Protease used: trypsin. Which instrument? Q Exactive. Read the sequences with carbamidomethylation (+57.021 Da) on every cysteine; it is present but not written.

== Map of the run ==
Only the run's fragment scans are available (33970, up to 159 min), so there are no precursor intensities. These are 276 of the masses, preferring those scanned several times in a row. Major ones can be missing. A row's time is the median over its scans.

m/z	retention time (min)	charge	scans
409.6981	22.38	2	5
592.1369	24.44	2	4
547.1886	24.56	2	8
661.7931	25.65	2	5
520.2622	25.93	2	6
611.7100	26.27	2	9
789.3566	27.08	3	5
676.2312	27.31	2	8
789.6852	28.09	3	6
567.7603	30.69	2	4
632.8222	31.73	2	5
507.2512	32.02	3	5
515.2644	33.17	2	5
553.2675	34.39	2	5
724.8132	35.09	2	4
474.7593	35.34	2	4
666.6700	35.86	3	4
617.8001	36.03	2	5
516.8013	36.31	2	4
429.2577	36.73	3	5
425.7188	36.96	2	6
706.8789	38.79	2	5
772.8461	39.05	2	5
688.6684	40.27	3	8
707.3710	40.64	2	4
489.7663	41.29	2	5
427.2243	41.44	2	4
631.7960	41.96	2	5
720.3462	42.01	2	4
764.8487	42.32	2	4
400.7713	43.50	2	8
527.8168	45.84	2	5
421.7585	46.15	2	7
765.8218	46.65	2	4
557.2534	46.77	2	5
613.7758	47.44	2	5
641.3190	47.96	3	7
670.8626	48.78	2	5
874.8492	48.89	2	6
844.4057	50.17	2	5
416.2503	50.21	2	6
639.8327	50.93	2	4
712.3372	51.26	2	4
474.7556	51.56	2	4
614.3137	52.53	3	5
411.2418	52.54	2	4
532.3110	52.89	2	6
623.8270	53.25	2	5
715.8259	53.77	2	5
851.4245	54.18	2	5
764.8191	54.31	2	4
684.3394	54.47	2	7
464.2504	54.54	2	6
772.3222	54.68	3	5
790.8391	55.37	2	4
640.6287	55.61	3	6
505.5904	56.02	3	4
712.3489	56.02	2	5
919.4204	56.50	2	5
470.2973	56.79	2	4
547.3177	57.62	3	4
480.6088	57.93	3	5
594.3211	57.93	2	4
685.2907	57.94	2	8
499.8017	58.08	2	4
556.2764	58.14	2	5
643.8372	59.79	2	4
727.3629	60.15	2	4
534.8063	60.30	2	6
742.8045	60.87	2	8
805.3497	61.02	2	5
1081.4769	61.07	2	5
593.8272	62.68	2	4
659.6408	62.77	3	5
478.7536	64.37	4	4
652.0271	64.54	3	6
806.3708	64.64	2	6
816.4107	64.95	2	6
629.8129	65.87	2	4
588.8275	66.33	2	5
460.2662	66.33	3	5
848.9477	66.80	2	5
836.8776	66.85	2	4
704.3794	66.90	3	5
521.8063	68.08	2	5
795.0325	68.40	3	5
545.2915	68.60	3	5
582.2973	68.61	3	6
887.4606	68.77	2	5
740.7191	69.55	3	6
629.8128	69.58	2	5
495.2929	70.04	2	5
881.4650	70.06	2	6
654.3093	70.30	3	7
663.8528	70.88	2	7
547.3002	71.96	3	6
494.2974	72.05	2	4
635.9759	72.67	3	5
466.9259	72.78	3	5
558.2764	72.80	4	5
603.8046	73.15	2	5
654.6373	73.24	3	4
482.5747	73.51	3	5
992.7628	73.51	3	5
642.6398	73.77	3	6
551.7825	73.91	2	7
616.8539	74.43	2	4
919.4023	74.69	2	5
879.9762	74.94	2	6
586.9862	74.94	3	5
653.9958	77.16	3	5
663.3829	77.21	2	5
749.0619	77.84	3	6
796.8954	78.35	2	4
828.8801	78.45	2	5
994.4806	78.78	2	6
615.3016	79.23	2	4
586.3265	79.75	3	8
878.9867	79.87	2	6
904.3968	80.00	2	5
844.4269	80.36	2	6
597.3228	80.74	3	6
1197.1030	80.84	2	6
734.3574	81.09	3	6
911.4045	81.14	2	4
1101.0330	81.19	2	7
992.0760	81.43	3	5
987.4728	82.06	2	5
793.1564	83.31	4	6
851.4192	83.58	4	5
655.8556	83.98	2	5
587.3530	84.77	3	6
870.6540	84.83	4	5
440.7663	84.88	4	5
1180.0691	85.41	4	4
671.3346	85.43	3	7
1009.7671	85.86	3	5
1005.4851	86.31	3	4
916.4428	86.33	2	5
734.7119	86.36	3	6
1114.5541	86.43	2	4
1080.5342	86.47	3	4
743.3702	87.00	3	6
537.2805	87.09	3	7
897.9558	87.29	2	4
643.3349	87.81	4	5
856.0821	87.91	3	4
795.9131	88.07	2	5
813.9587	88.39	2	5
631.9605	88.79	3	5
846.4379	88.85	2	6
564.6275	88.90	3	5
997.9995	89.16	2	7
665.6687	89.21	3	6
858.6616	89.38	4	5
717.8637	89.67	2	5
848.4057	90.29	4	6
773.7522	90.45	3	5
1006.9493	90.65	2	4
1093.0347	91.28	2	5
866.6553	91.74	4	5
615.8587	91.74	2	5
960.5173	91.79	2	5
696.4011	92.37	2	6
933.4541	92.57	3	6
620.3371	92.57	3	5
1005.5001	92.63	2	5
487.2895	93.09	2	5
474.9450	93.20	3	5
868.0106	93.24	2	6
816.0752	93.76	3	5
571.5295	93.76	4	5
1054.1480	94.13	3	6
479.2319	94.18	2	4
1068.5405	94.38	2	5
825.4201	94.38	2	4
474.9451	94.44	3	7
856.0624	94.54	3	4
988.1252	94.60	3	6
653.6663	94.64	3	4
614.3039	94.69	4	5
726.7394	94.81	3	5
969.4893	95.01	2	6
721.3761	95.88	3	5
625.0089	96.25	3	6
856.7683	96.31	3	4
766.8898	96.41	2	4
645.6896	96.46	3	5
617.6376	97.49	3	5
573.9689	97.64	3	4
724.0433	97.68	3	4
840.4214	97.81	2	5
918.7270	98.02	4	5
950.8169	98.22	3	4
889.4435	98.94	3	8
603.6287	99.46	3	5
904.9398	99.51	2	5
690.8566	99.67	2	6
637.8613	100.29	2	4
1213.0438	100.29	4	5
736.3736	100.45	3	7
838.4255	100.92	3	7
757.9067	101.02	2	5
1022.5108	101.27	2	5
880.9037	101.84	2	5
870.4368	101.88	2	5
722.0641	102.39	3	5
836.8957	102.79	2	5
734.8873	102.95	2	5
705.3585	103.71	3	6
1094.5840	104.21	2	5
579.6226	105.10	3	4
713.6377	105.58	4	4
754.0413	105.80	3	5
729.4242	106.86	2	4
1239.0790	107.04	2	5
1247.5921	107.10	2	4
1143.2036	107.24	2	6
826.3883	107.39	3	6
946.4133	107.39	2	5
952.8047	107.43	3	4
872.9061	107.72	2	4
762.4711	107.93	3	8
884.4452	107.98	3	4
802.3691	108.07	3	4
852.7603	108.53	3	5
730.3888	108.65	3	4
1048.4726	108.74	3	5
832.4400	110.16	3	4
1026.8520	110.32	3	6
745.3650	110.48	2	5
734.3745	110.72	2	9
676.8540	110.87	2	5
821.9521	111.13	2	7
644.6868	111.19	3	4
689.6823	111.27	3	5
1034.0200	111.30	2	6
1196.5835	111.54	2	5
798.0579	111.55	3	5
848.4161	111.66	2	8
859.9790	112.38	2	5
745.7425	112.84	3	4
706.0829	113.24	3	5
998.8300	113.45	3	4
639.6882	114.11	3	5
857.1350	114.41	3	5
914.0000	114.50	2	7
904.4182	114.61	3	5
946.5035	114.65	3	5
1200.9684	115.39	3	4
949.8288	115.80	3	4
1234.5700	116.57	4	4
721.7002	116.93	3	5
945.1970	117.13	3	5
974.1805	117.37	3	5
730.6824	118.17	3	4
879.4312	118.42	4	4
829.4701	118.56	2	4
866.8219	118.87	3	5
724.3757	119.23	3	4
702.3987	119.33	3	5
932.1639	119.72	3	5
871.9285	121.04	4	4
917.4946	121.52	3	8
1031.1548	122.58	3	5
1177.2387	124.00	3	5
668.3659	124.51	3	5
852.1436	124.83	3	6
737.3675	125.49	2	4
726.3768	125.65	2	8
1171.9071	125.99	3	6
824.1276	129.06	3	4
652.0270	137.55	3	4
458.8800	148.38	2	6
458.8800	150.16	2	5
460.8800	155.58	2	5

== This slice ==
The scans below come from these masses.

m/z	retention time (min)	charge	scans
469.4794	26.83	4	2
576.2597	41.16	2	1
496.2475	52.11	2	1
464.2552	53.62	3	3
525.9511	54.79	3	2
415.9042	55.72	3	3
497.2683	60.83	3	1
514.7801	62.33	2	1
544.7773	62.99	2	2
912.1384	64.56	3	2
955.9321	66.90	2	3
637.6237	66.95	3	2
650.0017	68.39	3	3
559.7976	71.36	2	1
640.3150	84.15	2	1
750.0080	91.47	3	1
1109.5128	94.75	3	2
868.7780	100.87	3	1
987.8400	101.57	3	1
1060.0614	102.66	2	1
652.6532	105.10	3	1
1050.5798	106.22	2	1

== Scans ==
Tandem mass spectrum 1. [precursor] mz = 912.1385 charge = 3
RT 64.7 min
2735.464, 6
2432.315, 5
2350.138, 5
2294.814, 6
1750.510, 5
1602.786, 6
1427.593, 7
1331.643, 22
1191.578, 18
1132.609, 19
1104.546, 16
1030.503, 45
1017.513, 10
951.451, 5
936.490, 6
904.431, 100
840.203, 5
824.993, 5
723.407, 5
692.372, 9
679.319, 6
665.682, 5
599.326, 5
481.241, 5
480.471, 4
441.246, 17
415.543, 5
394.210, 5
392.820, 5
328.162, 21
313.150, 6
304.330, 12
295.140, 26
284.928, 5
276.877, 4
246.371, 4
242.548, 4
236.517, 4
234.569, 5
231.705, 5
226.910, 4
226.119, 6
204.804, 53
Explained peaks:
- 679.319: y6
- 904.431: y8
- 1017.513: y9
- 1104.546: y10
- 1191.578: y11
- 1602.786: y16
- 328.162: b4
- 441.246: b5
- 936.490: b11
- 1132.609: b13
- 226.119: int PQ
- 313.150: int PGGT
Potential peptides:
- AAGQIPVNAGGPVPGGTVSSLPQGSQMTR, fairly confident

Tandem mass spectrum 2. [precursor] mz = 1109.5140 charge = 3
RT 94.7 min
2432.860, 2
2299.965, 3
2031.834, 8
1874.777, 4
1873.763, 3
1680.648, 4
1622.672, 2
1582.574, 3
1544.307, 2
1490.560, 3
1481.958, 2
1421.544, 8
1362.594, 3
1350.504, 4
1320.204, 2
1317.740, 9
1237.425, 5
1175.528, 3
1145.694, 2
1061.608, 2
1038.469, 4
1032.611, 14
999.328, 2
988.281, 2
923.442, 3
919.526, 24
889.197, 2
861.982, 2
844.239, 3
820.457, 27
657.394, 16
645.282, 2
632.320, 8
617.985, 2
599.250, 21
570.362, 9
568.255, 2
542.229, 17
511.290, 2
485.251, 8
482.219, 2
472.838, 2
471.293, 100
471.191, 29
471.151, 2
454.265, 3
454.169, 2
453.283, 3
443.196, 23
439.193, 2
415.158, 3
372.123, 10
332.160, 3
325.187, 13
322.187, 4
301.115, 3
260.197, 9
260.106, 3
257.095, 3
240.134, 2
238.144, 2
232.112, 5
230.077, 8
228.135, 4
Explained peaks:
- 260.197: y2
- 471.293: y4
- 570.362: y5
- 657.394: y6
- 820.457: y7
- 919.526: y8
- 1032.611: y9
- 1145.694: y10
- 1317.740: y12
- 230.077: b2
- 1237.425: b10
- 1350.504: b11
- 1421.544: b12
- 1680.648: b14
- 453.283: y4-18
- 454.265: y4-17
- 228.135: int NL
- 232.112: int CV-28
- 260.106: int CV
- 301.115: int QGD
- 325.187: int PNL
- 415.158: int NQGD
- 482.219: int HCLA
Potential peptides:
- NDDSDMVYHCLACVSNQGDLIVYSVPNLK, confident

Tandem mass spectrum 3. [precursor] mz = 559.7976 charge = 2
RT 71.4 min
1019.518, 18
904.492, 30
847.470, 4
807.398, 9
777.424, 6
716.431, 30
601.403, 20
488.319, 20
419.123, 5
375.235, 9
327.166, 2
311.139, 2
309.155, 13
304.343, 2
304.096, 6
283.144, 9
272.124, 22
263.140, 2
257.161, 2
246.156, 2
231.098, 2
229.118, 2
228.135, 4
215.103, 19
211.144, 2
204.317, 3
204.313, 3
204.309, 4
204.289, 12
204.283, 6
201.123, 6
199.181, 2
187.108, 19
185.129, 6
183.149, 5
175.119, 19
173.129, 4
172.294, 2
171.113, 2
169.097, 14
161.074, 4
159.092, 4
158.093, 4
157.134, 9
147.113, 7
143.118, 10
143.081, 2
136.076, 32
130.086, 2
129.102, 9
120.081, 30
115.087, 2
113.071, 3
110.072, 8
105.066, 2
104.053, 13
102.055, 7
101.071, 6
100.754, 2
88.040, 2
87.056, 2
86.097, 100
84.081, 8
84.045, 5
Explained peaks:
- 175.119: y1
- 375.235: y3
- 488.319: y4
- 601.403: y5
- 716.431: y6
- 847.470: y7
- 904.492: y8
- 1019.518: y9
- 215.103: b2
- 272.124: b3
- 158.093: y1-17
- 257.161: y2-17
- 187.108: a2
- 173.129: int TV-28
- 201.123: int TV
- 229.118: int DI
- 304.096: int DGM
- 419.123: int DGMD
- 86.097: immonium L/I
- 88.040: immonium D
- 104.053: immonium M
Potential peptides:
- VDGMDILTVR, confident

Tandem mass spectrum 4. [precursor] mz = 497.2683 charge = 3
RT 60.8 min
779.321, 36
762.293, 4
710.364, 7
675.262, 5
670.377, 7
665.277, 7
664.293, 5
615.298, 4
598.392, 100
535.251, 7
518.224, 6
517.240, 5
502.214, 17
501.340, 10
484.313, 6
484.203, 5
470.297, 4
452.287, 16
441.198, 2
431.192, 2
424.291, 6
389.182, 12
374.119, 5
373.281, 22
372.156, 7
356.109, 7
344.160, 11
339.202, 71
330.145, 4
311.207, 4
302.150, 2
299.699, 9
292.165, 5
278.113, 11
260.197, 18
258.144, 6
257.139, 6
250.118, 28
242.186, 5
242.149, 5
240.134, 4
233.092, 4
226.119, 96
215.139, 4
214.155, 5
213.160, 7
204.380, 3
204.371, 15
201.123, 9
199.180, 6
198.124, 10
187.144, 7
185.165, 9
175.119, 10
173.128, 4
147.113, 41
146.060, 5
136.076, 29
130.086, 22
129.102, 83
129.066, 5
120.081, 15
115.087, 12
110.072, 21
Explained peaks:
- 147.113: y1
- 260.197: y2
- 373.281: y3
- 187.144: y3^2
- 501.340: y4
- 598.392: y5
- 299.699: y5^2
- 278.113: b2
- 535.251: b4
- 664.293: b5
- 779.321: b6
- 129.102: y1-18
- 130.086: y1-17
- 242.186: y2-18
- 484.313: y4-17
- 389.182: b3-17
- 517.240: b4-18
- 518.224: b4-17
- 762.293: b6-17
- 250.118: a2
- 198.124: int PQ-28
- 214.155: int QI-28
- 226.119: int PQ
- 240.134: int KE-18
- 242.149: int QI
- 258.144: int KE
- 292.165: int YK
- 339.202: int IPQ
- 356.109: int EED-18
- 374.119: int EED
- 452.287: int IPQI
- 502.214: int KEED
- 136.076: immonium Y
Potential peptides:
- NYKEEDIPQILK, confident

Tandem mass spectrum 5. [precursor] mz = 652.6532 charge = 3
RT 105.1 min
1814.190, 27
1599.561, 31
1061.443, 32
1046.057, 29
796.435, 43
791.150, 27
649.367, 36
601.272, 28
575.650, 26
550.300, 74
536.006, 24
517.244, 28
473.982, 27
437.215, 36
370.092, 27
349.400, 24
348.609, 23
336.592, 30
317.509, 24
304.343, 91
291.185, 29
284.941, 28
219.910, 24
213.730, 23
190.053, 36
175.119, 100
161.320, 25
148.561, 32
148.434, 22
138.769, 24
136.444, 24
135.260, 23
Explained peaks:
- 175.119: y1
- 437.215: y3
- 550.300: y4
- 649.367: y5
- 796.435: y6
- 190.053: b1
- 1061.443: b8
Potential peptides:
- [+42.0106]-M[+15.9949]NKEELEEVFVLFDR, confident

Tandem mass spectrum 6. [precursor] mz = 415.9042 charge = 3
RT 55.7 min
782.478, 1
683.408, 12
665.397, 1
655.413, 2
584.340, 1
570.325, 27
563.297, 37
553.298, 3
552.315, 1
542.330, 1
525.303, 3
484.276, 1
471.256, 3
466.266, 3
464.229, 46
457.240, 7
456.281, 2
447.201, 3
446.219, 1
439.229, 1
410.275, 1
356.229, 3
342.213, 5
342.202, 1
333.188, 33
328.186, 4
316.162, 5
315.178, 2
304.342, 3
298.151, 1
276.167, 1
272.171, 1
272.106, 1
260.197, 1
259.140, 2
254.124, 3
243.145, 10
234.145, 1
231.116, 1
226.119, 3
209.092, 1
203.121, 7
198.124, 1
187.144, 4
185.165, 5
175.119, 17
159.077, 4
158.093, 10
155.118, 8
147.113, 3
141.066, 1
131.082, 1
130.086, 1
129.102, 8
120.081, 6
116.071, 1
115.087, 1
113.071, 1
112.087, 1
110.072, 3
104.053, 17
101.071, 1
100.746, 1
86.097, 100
Explained peaks:
- 175.119: y1
- 276.167: y2
- 333.188: y3
- 464.229: y4
- 563.297: y5
- 243.145: b2
- 342.213: b3
- 457.240: b4
- 570.325: b5
- 683.408: b6
- 782.478: b7
- 158.093: y1-17
- 259.140: y2-17
- 315.178: y3-18
- 316.162: y3-17
- 446.219: y4-18
- 447.201: y4-17
- 226.119: b2-17
- 113.071: b2-18^2
- 439.229: b4-18
- 552.315: b5-18
- 553.298: b5-17
- 665.397: b6-18
- 542.330: a5
- 655.413: a6
- 131.082: int GT-28
- 141.066: int GT-18
- 159.077: int GT
- 203.121: int VM-28
- 231.116: int VM
- 328.186: int VDL
- 342.202: int DLI
- 456.281: int KVDL
- 86.097: immonium L/I
- 104.053: immonium M
- 112.087: immonium R-17
Potential peptides:
- NKVDLIVMGTR, confident

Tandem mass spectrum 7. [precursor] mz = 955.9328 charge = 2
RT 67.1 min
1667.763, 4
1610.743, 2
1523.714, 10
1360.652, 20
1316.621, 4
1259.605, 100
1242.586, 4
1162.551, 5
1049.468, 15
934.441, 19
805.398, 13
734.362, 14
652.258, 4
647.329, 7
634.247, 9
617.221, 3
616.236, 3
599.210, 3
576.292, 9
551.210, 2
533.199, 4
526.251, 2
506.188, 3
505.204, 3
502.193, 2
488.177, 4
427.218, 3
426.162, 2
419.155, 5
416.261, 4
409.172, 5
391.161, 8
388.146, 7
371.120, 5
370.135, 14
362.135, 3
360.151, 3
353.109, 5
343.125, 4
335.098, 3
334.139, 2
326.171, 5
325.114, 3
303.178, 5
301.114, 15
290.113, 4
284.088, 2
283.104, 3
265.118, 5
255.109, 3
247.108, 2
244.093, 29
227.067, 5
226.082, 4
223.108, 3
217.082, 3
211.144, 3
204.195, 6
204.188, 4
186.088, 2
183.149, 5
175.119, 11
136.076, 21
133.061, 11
Explained peaks:
- 175.119: y1
- 303.178: y2
- 416.261: y3
- 576.292: y4
- 647.329: y5
- 734.362: y6
- 805.398: y7
- 934.441: y8
- 1049.468: y9
- 1162.551: y10
- 1259.605: y11
- 1360.652: y12
- 1523.714: y13
- 1610.743: y14
- 1667.763: y15
- 244.093: b2
- 301.114: b3
- 388.146: b4
- 551.210: b5
- 652.258: b6
- 1242.586: y11-17
- 226.082: b2-18
- 227.067: b2-17
- 283.104: b3-18
- 284.088: b3-17
- 370.135: b4-18
- 371.120: b4-17
- 533.199: b5-18
- 634.247: b6-18
- 360.151: a4
- 183.149: int PL-28
- 186.088: int QG
- 211.144: int PL
- 247.108: int YT-18
- 265.118: int YT
- 326.171: int PLD
- 409.172: int GSYT
- 427.218: int TPLD
- 526.251: int PLDEA
- 136.076: immonium Y
Potential peptides:
- DQGSYTPLDEASACLQR, confident

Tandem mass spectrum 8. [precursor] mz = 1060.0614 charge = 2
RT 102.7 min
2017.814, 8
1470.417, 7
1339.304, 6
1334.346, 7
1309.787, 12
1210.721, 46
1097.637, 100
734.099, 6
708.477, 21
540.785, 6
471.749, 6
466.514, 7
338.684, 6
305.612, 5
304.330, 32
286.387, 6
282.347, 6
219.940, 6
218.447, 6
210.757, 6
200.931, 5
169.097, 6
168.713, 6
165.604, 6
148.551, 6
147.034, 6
Explained peaks:
- 708.477: y6
- 1097.637: y9
- 1210.721: y10
- 1309.787: y11
Potential peptides:
- YGITDEMVLPYEPIPIIR, tentative

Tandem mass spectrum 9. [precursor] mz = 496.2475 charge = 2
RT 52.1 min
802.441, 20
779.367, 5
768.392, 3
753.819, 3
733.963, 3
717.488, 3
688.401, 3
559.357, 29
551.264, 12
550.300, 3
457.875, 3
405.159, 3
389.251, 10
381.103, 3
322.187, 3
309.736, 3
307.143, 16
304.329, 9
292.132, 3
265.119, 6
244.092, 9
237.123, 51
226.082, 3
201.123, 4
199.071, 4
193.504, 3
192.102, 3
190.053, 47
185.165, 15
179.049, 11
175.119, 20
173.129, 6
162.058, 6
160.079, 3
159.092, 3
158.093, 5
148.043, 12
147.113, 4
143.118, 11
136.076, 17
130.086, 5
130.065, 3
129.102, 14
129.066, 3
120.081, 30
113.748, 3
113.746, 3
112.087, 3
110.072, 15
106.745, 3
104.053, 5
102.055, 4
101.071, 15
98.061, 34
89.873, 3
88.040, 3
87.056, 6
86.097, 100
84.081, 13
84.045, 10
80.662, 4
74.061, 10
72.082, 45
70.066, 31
Explained peaks:
- 175.119: y1
- 389.251: y3
- 559.357: y5
- 688.401: y6
- 802.441: y7
- 190.053: b1
- 158.093: y1-17
- 162.058: a1
- 74.061: immonium T
- 84.045: immonium E-18
- 86.097: immonium L/I
- 87.056: immonium N
- 102.055: immonium E
- 104.053: immonium M
- 112.087: immonium R-17
Potential peptides:
- [+42.0106]-M[+15.9949]NEGLTLR, confident

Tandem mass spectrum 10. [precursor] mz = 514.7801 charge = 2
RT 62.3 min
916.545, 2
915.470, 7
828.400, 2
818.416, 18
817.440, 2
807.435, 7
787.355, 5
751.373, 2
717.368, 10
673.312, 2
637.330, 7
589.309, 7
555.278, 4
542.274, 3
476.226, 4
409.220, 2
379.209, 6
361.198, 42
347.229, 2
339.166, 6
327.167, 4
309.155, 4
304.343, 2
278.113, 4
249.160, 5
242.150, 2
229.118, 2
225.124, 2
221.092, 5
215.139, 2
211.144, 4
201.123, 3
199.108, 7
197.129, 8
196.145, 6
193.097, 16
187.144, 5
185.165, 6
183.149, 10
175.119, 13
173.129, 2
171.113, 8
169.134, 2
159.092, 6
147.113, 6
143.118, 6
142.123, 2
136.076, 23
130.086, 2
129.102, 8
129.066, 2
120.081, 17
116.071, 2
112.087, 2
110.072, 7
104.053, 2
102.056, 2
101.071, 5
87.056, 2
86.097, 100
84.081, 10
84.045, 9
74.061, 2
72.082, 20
Explained peaks:
- 175.119: y1
- 361.198: y2
- 476.226: y3
- 589.309: y4
- 717.368: y5
- 818.416: y6
- 915.470: y7
- 211.144: b2
- 183.149: a2
- 171.113: int PT-28
- 199.108: int PT
- 201.123: int LD-28
- 229.118: int LD
- 242.150: int QL
- 309.155: int PTQ-18
- 327.167: int PTQ
- 555.278: int PTQLD
- 74.061: immonium T
- 84.045: immonium Q-17
- 86.097: immonium L/I
- 101.071: immonium Q
- 112.087: immonium R-17
- 159.092: immonium W
Potential peptides:
- IPTQLDWR, confident

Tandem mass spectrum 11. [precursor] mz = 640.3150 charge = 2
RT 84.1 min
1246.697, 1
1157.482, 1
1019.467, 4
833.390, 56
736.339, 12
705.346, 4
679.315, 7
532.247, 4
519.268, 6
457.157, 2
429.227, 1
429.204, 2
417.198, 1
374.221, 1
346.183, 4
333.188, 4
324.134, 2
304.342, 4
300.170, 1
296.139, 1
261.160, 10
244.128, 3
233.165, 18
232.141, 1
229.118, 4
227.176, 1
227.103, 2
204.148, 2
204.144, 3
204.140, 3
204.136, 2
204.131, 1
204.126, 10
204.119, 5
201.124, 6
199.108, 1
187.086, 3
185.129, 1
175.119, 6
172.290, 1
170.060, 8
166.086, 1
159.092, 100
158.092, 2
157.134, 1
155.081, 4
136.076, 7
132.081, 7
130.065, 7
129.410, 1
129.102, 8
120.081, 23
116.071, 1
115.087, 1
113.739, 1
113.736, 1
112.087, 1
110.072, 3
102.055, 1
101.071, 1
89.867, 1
Explained peaks:
- 175.119: y1
- 232.141: y2
- 346.183: y3
- 532.247: y5
- 679.315: y6
- 736.339: y7
- 833.390: y8
- 417.198: y8^2
- 1019.467: y9
- 261.160: b2
- 158.092: y1-17
- 429.227: b3-18
- 233.165: a2
- 155.081: int PG
- 300.170: int LW
- 102.055: immonium E
- 112.087: immonium R-17
- 120.081: immonium F
- 159.092: immonium W
Potential peptides:
- FLWPGFGENGR, confident

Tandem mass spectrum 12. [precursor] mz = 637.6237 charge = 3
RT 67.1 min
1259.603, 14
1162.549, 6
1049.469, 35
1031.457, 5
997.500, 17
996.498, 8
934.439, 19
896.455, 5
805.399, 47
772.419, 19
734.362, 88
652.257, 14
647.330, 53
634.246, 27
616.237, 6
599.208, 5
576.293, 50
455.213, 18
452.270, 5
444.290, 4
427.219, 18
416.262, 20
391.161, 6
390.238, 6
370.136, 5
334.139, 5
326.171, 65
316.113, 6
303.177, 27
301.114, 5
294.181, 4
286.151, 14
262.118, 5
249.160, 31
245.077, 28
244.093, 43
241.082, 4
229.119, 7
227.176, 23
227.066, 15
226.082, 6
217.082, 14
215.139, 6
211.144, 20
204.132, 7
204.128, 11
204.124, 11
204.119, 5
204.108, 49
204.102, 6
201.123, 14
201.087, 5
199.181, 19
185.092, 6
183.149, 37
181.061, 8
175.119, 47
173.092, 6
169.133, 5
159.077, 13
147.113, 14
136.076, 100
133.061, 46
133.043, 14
Same neutral mass as scan 7, at another charge and at about the same time. The peaks in common include scan 7's y4, y5, y6, y7, y8, y9, y10 and y11.
Explained peaks:
- 175.119: y1
- 303.177: y2
- 416.262: y3
- 576.293: y4
- 647.330: y5
- 734.362: y6
- 805.399: y7
- 934.439: y8
- 1049.469: y9
- 1162.549: y10
- 1259.603: y11
- 244.093: b2
- 301.114: b3
- 652.257: b6
- 286.151: y2-17
- 1031.457: y9-18
- 226.082: b2-18
- 227.066: b2-17
- 370.136: b4-18
- 634.246: b6-18
- 159.077: int AS
- 173.092: int EA-28
- 183.149: int PL-28
- 201.087: int EA
- 201.123: int LD-28
- 211.144: int PL
- 217.082: int DE-28
- 229.119: int LD
- 245.077: int DE
- 316.113: int DEA
- 326.171: int PLD
- 427.219: int TPLD
- 455.213: int PLDE
- 133.043: immonium C(cam)
- 136.076: immonium Y
Potential peptides:
- DQGSYTPLDEASACLQR, confident

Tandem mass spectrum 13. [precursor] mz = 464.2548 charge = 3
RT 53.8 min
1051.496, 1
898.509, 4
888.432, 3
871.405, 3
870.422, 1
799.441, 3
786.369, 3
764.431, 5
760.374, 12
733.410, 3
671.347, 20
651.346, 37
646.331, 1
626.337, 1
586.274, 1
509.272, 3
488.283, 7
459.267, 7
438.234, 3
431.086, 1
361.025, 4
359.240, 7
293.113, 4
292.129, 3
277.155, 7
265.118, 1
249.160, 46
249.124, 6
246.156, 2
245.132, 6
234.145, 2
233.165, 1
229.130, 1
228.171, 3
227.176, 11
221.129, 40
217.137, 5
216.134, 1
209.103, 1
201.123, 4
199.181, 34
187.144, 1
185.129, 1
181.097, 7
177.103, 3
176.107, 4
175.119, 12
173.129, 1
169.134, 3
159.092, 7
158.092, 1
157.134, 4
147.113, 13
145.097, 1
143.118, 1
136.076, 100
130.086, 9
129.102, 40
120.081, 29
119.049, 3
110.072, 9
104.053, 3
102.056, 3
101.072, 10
Explained peaks:
- 147.113: y1
- 176.107: y3^2
- 438.234: y4
- 509.272: y5
- 646.331: y6
- 760.374: y8
- 888.432: y9
- 1051.496: y10
- 227.176: b2
- 129.102: y1-18
- 130.086: y1-17
- 277.155: y2-17
- 870.422: y9-18
- 871.405: y9-17
- 199.181: a2
- 209.103: int HA
- 292.129: int YQ
- 101.072: immonium Q
- 110.072: immonium H
- 120.081: immonium F
- 136.076: immonium Y
Potential peptides:
- LLIYQGGHASGFK, confident

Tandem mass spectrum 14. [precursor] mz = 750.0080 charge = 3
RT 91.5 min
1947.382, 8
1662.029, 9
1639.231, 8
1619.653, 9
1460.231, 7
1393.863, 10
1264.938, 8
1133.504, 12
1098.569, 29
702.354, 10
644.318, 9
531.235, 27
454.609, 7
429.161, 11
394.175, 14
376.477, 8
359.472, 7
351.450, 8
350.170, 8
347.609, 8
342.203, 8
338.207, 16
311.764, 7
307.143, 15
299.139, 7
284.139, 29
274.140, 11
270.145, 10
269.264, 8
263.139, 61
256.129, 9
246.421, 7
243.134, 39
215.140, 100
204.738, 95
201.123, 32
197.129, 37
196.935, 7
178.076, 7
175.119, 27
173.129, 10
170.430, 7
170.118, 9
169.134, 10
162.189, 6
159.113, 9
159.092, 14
Explained peaks:
- 307.143: y2
- 394.175: y3
- 531.235: y4
- 644.318: y5
- 1133.504: y9
- 1619.653: y12
- 243.134: b2
- 338.207: b3-18
- 215.140: a2
- 256.129: int SSV-18
- 274.140: int SSV
- 350.170: int SVY
Potential peptides:
- EILSSVYYCMEQTLHSCK, fairly confident

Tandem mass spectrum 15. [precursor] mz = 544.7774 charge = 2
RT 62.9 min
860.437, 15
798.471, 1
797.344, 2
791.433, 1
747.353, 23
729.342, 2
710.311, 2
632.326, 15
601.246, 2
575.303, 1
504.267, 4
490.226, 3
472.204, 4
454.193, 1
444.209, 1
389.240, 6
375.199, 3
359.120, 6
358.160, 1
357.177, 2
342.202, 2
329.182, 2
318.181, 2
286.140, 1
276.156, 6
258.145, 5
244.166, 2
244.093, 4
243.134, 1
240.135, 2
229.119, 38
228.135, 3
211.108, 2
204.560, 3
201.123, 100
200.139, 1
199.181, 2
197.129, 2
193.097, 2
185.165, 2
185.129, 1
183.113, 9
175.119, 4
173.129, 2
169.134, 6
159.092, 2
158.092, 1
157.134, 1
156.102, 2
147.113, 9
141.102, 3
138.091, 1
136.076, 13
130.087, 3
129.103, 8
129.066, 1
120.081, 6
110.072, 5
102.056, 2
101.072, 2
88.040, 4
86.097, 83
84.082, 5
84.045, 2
Explained peaks:
- 147.113: y1
- 276.156: y2
- 389.240: y3
- 504.267: y4
- 575.303: y5
- 632.326: y6
- 747.353: y7
- 860.437: y8
- 229.119: b2
- 342.202: b3
- 129.103: y1-18
- 130.087: y1-17
- 258.145: y2-18
- 729.342: y7-18
- 211.108: b2-18
- 88.040: a1
- 201.123: a2
- 101.072: int GA-28
- 129.066: int GA
- 243.134: int LE
- 244.093: int DGA
- 286.140: int LDG
- 357.177: int LDGA
- 358.160: int DLE
- 359.120: int DGAD
- 84.045: immonium E-18
- 84.082: immonium K-17
- 86.097: immonium L/I
- 102.056: immonium E
Potential peptides:
- DLLDGADLEK, confident

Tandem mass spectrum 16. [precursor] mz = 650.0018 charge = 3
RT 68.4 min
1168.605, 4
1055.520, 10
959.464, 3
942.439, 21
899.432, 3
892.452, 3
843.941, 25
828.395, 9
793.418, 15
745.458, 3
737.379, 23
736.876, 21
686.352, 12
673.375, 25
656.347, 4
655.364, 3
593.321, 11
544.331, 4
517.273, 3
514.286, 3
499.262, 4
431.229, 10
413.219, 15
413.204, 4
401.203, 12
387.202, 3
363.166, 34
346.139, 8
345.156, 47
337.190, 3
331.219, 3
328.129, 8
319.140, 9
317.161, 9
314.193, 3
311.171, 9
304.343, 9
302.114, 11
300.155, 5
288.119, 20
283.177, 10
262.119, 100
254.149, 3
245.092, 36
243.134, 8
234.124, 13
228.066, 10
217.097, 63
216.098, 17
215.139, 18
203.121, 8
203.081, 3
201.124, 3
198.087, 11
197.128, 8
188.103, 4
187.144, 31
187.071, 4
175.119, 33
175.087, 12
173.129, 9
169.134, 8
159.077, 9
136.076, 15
Explained peaks:
- 175.119: y1
- 331.219: y2
- 544.331: y4
- 673.375: y5
- 337.190: y5^2
- 959.464: y8
- 593.321: y10^2
- 686.352: y12^2
- 736.876: y13^2
- 793.418: y14^2
- 843.941: y15^2
- 262.119: b2
- 363.166: b3
- 314.193: y2-17
- 655.364: y5-18
- 656.347: y5-17
- 828.395: y7-17
- 942.439: y8-17
- 1055.520: y9-17
- 1168.605: y10-17
- 892.452: y16-17^2
- 245.092: b2-17
- 345.156: b3-18
- 346.139: b3-17
- 234.124: a2
- 159.077: int TG
- 187.071: int GE
- 187.144: int TL-28
- 188.103: int NT-28
- 197.128: int TL-18
- 198.087: int NT-18
- 215.139: int TL
- 216.098: int NT
- 243.134: int EL
- 288.119: int TGE
- 300.155: int GEL
- 401.203: int LTGE
- 499.262: int EVNR
- 737.379: y13^2+i
Potential peptides:
- FNTLTGELLNGDEVNRR, confident

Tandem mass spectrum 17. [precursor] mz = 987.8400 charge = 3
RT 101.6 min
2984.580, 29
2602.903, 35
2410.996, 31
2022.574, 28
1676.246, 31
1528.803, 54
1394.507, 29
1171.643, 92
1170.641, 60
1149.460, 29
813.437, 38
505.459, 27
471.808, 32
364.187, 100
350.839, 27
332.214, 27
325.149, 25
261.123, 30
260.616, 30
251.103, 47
Explained peaks:
- 813.437: y7
- 1170.641: y10
- 1528.803: y13
- 251.103: b2
- 364.187: b3
Potential peptides:
- SYLVN[+0.9840]GNIYPVPDPNFPFLGVHFTPR, doubtful
- SYLVNGNIYPVPDPNFPFLGVHFTPR selected as M+1, doubtful
- SYLVNGN[+0.9840]IYPVPDPNFPFLGVHFTPR, doubtful

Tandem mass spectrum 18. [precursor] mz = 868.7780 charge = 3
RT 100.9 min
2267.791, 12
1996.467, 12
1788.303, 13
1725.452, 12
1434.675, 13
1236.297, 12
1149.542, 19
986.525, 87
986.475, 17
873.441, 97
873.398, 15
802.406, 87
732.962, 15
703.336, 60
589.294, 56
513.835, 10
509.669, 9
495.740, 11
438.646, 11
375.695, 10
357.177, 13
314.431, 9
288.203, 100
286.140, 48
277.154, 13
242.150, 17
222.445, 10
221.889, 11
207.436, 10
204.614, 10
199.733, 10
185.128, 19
Explained peaks:
- 288.203: y2
- 589.294: y5
- 703.336: y6
- 802.406: y7
- 873.441: y8
- 986.525: y9
- 242.150: b3
- 873.398: b9
- 986.475: b10
- 1149.542: b11
- 1434.675: b14
- 185.128: int LA
- 277.154: int LY
- 286.140: int IGD
- 357.177: int IGDA
Potential peptides:
- GLAADQTESLYIGDAILAVNGEDLR, fairly confident

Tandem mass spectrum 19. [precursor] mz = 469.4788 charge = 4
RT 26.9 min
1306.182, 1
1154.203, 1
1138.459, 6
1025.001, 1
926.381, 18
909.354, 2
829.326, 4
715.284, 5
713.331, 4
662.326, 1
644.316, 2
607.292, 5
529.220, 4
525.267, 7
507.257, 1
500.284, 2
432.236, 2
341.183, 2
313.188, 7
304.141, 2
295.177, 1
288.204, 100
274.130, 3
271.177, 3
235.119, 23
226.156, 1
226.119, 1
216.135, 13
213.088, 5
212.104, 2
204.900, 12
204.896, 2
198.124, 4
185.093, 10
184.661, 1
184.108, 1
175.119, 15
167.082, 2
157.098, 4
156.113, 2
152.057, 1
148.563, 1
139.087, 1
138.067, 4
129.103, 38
Explained peaks:
- 175.119: y1
- 288.204: y2
- 500.284: y4
- 607.292: y10^2
- 713.331: y12^2
- 235.119: b2
- 662.326: b6
- 271.177: y2-17
- 304.141: b3-18
- 432.236: b4-18
- 644.316: b6-18
- 157.098: int PS-28
- 167.082: int PS-18
- 184.108: int PN-28
- 185.093: int PS
- 198.124: int SK-18
- 212.104: int PN
- 213.088: int PD
- 216.135: int SK
- 226.156: int KP
- 295.177: int PSK-18
- 313.188: int PSK
- 341.183: int KPD
- 525.267: int PSKPD
- 529.220: int CRPD
Potential peptides:
- HPSKPDPNGECRPDIR, fairly confident

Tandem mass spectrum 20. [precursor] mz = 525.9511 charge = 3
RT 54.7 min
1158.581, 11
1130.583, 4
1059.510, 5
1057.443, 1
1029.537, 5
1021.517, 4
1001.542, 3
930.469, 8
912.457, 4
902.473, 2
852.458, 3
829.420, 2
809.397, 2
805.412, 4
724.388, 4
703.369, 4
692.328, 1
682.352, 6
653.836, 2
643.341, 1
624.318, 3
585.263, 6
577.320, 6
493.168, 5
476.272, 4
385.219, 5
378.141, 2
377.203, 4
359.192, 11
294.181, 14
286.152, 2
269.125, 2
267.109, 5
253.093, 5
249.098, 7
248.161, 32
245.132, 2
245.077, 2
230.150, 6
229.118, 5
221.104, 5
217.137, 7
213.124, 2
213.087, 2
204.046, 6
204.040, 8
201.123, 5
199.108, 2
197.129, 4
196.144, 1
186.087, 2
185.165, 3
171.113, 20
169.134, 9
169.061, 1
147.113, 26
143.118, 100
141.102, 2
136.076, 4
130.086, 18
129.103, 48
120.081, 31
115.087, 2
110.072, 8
Explained peaks:
- 147.113: y1
- 248.161: y2
- 377.203: y3
- 476.272: y4
- 577.320: y5
- 724.388: y6
- 1021.517: y9
- 653.836: y11^2
- 703.369: y12^2
- 171.113: b2
- 852.458: b8
- 129.103: y1-18
- 130.086: y1-17
- 230.150: y2-18
- 359.192: y3-18
- 143.118: a2
- 201.123: int TV
- 229.118: int VE
- 286.152: int ER
- 385.219: int VER
- 120.081: immonium F
Potential peptides:
- GLVERPAEFTVETK, confident

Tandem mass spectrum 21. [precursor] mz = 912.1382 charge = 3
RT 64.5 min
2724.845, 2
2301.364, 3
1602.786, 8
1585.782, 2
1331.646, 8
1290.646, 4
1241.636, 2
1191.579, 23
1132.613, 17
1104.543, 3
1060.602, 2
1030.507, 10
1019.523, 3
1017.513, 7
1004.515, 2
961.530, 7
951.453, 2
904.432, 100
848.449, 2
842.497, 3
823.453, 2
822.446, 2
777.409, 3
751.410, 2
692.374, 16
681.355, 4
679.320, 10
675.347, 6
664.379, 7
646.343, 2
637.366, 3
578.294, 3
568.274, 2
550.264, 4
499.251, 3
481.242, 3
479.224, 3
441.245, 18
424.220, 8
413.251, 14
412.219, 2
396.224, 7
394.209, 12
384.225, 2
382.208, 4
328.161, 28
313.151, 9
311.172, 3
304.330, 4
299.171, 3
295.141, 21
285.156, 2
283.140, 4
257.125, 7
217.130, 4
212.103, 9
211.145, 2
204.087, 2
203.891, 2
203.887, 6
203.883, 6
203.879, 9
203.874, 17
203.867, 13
The same precursor as scan 1 and at about the same time. Recurring here: that scan's b5, b13, y6, y8, y9, y10, y11 and y16.
Explained peaks:
- 679.320: y6
- 904.432: y8
- 1017.513: y9
- 1104.543: y10
- 1191.579: y11
- 1290.646: y12
- 1602.786: y16
- 328.161: b4
- 441.245: b5
- 637.366: b7
- 751.410: b8
- 822.446: b9
- 1132.613: b13
- 424.220: b5-17
- 413.251: a5
- 211.145: int IP
- 212.103: int GGP
- 257.125: int AGQ
- 283.140: int PQG
- 285.156: int VNA
- 299.171: int GQI
- 311.172: int PVN
- 313.151: int PGGT
- 382.208: int PVNA
- 396.224: int GQIP
- 412.219: int PGGTV
- 499.251: int PGGTVS
Potential peptides:
- AAGQIPVNAGGPVPGGTVSSLPQGSQMTR, fairly confident

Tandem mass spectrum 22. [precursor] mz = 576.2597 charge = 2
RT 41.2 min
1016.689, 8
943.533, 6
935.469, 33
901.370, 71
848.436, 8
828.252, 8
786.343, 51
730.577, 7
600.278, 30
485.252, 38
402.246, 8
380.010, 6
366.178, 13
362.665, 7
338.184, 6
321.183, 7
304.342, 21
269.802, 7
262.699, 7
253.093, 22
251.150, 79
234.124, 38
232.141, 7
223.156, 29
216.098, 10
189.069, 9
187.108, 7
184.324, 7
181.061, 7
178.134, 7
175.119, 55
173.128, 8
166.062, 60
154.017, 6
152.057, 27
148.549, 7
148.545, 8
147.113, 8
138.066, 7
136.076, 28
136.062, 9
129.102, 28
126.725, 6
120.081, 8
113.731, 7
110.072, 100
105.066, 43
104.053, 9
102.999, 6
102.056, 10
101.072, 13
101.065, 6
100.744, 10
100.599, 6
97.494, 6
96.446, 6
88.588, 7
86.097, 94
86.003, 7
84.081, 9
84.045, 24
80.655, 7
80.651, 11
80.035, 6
Explained peaks:
- 175.119: y1
- 338.184: y2
- 485.252: y3
- 600.278: y4
- 786.343: y6
- 901.370: y7
- 251.150: b2
- 366.178: b3
- 223.156: a2
- 253.093: int HD
- 86.097: immonium L/I
- 110.072: immonium H
- 120.081: immonium F
- 136.076: immonium Y
Potential peptides:
- LHDADDFYR, confident

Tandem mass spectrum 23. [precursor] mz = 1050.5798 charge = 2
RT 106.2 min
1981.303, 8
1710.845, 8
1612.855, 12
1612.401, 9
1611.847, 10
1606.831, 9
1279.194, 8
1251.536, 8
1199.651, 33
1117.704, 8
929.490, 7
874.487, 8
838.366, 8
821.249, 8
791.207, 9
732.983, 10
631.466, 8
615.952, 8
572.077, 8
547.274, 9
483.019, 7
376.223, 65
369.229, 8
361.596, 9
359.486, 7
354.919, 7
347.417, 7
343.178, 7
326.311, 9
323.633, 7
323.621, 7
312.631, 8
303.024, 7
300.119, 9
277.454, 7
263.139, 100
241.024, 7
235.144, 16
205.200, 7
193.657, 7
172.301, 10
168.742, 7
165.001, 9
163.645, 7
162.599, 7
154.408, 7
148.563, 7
Explained peaks:
- 547.274: y5
- 874.487: y8
- 1199.651: y11
- 1611.847: y15
- 263.139: b2
- 376.223: b3
- 235.144: a2
- 300.119: int PDS
- 1612.855: y15+i
Potential peptides:
- YVILPDSIPLDTLLVDDAK, fairly confident

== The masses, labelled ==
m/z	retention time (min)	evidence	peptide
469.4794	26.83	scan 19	HPSKPDPNGECRPDIR
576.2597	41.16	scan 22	LHDADDFYR
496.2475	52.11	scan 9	[+42.0106]-M[+15.9949]NEGLTLR
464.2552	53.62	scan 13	LLIYQGGHASGFK
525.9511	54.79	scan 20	GLVERPAEFTVETK
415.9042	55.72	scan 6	NKVDLIVMGTR
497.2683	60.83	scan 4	NYKEEDIPQILK
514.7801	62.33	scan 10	IPTQLDWR
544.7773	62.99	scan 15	DLLDGADLEK
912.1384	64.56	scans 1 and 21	AAGQIPVNAGGPVPGGTVSSLPQGSQMTR
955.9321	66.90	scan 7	DQGSYTPLDEASACLQR
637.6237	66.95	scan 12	DQGSYTPLDEASACLQR
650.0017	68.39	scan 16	FNTLTGELLNGDEVNRR
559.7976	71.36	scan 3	VDGMDILTVR
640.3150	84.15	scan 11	FLWPGFGENGR
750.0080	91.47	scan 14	EILSSVYYCMEQTLHSCK
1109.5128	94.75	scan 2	NDDSDMVYHCLACVSNQGDLIVYSVPNLK
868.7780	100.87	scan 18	GLAADQTESLYIGDAILAVNGEDLR
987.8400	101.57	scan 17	SYLVN[+0.9840]GNIYPVPDPNFPFLGVHFTPR (only a guess)
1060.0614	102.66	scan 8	YGITDEMVLPYEPIPIIR (uncertain)
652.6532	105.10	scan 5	[+42.0106]-M[+15.9949]NKEELEEVFVLFDR
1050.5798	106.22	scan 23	YVILPDSIPLDTLLVDDAK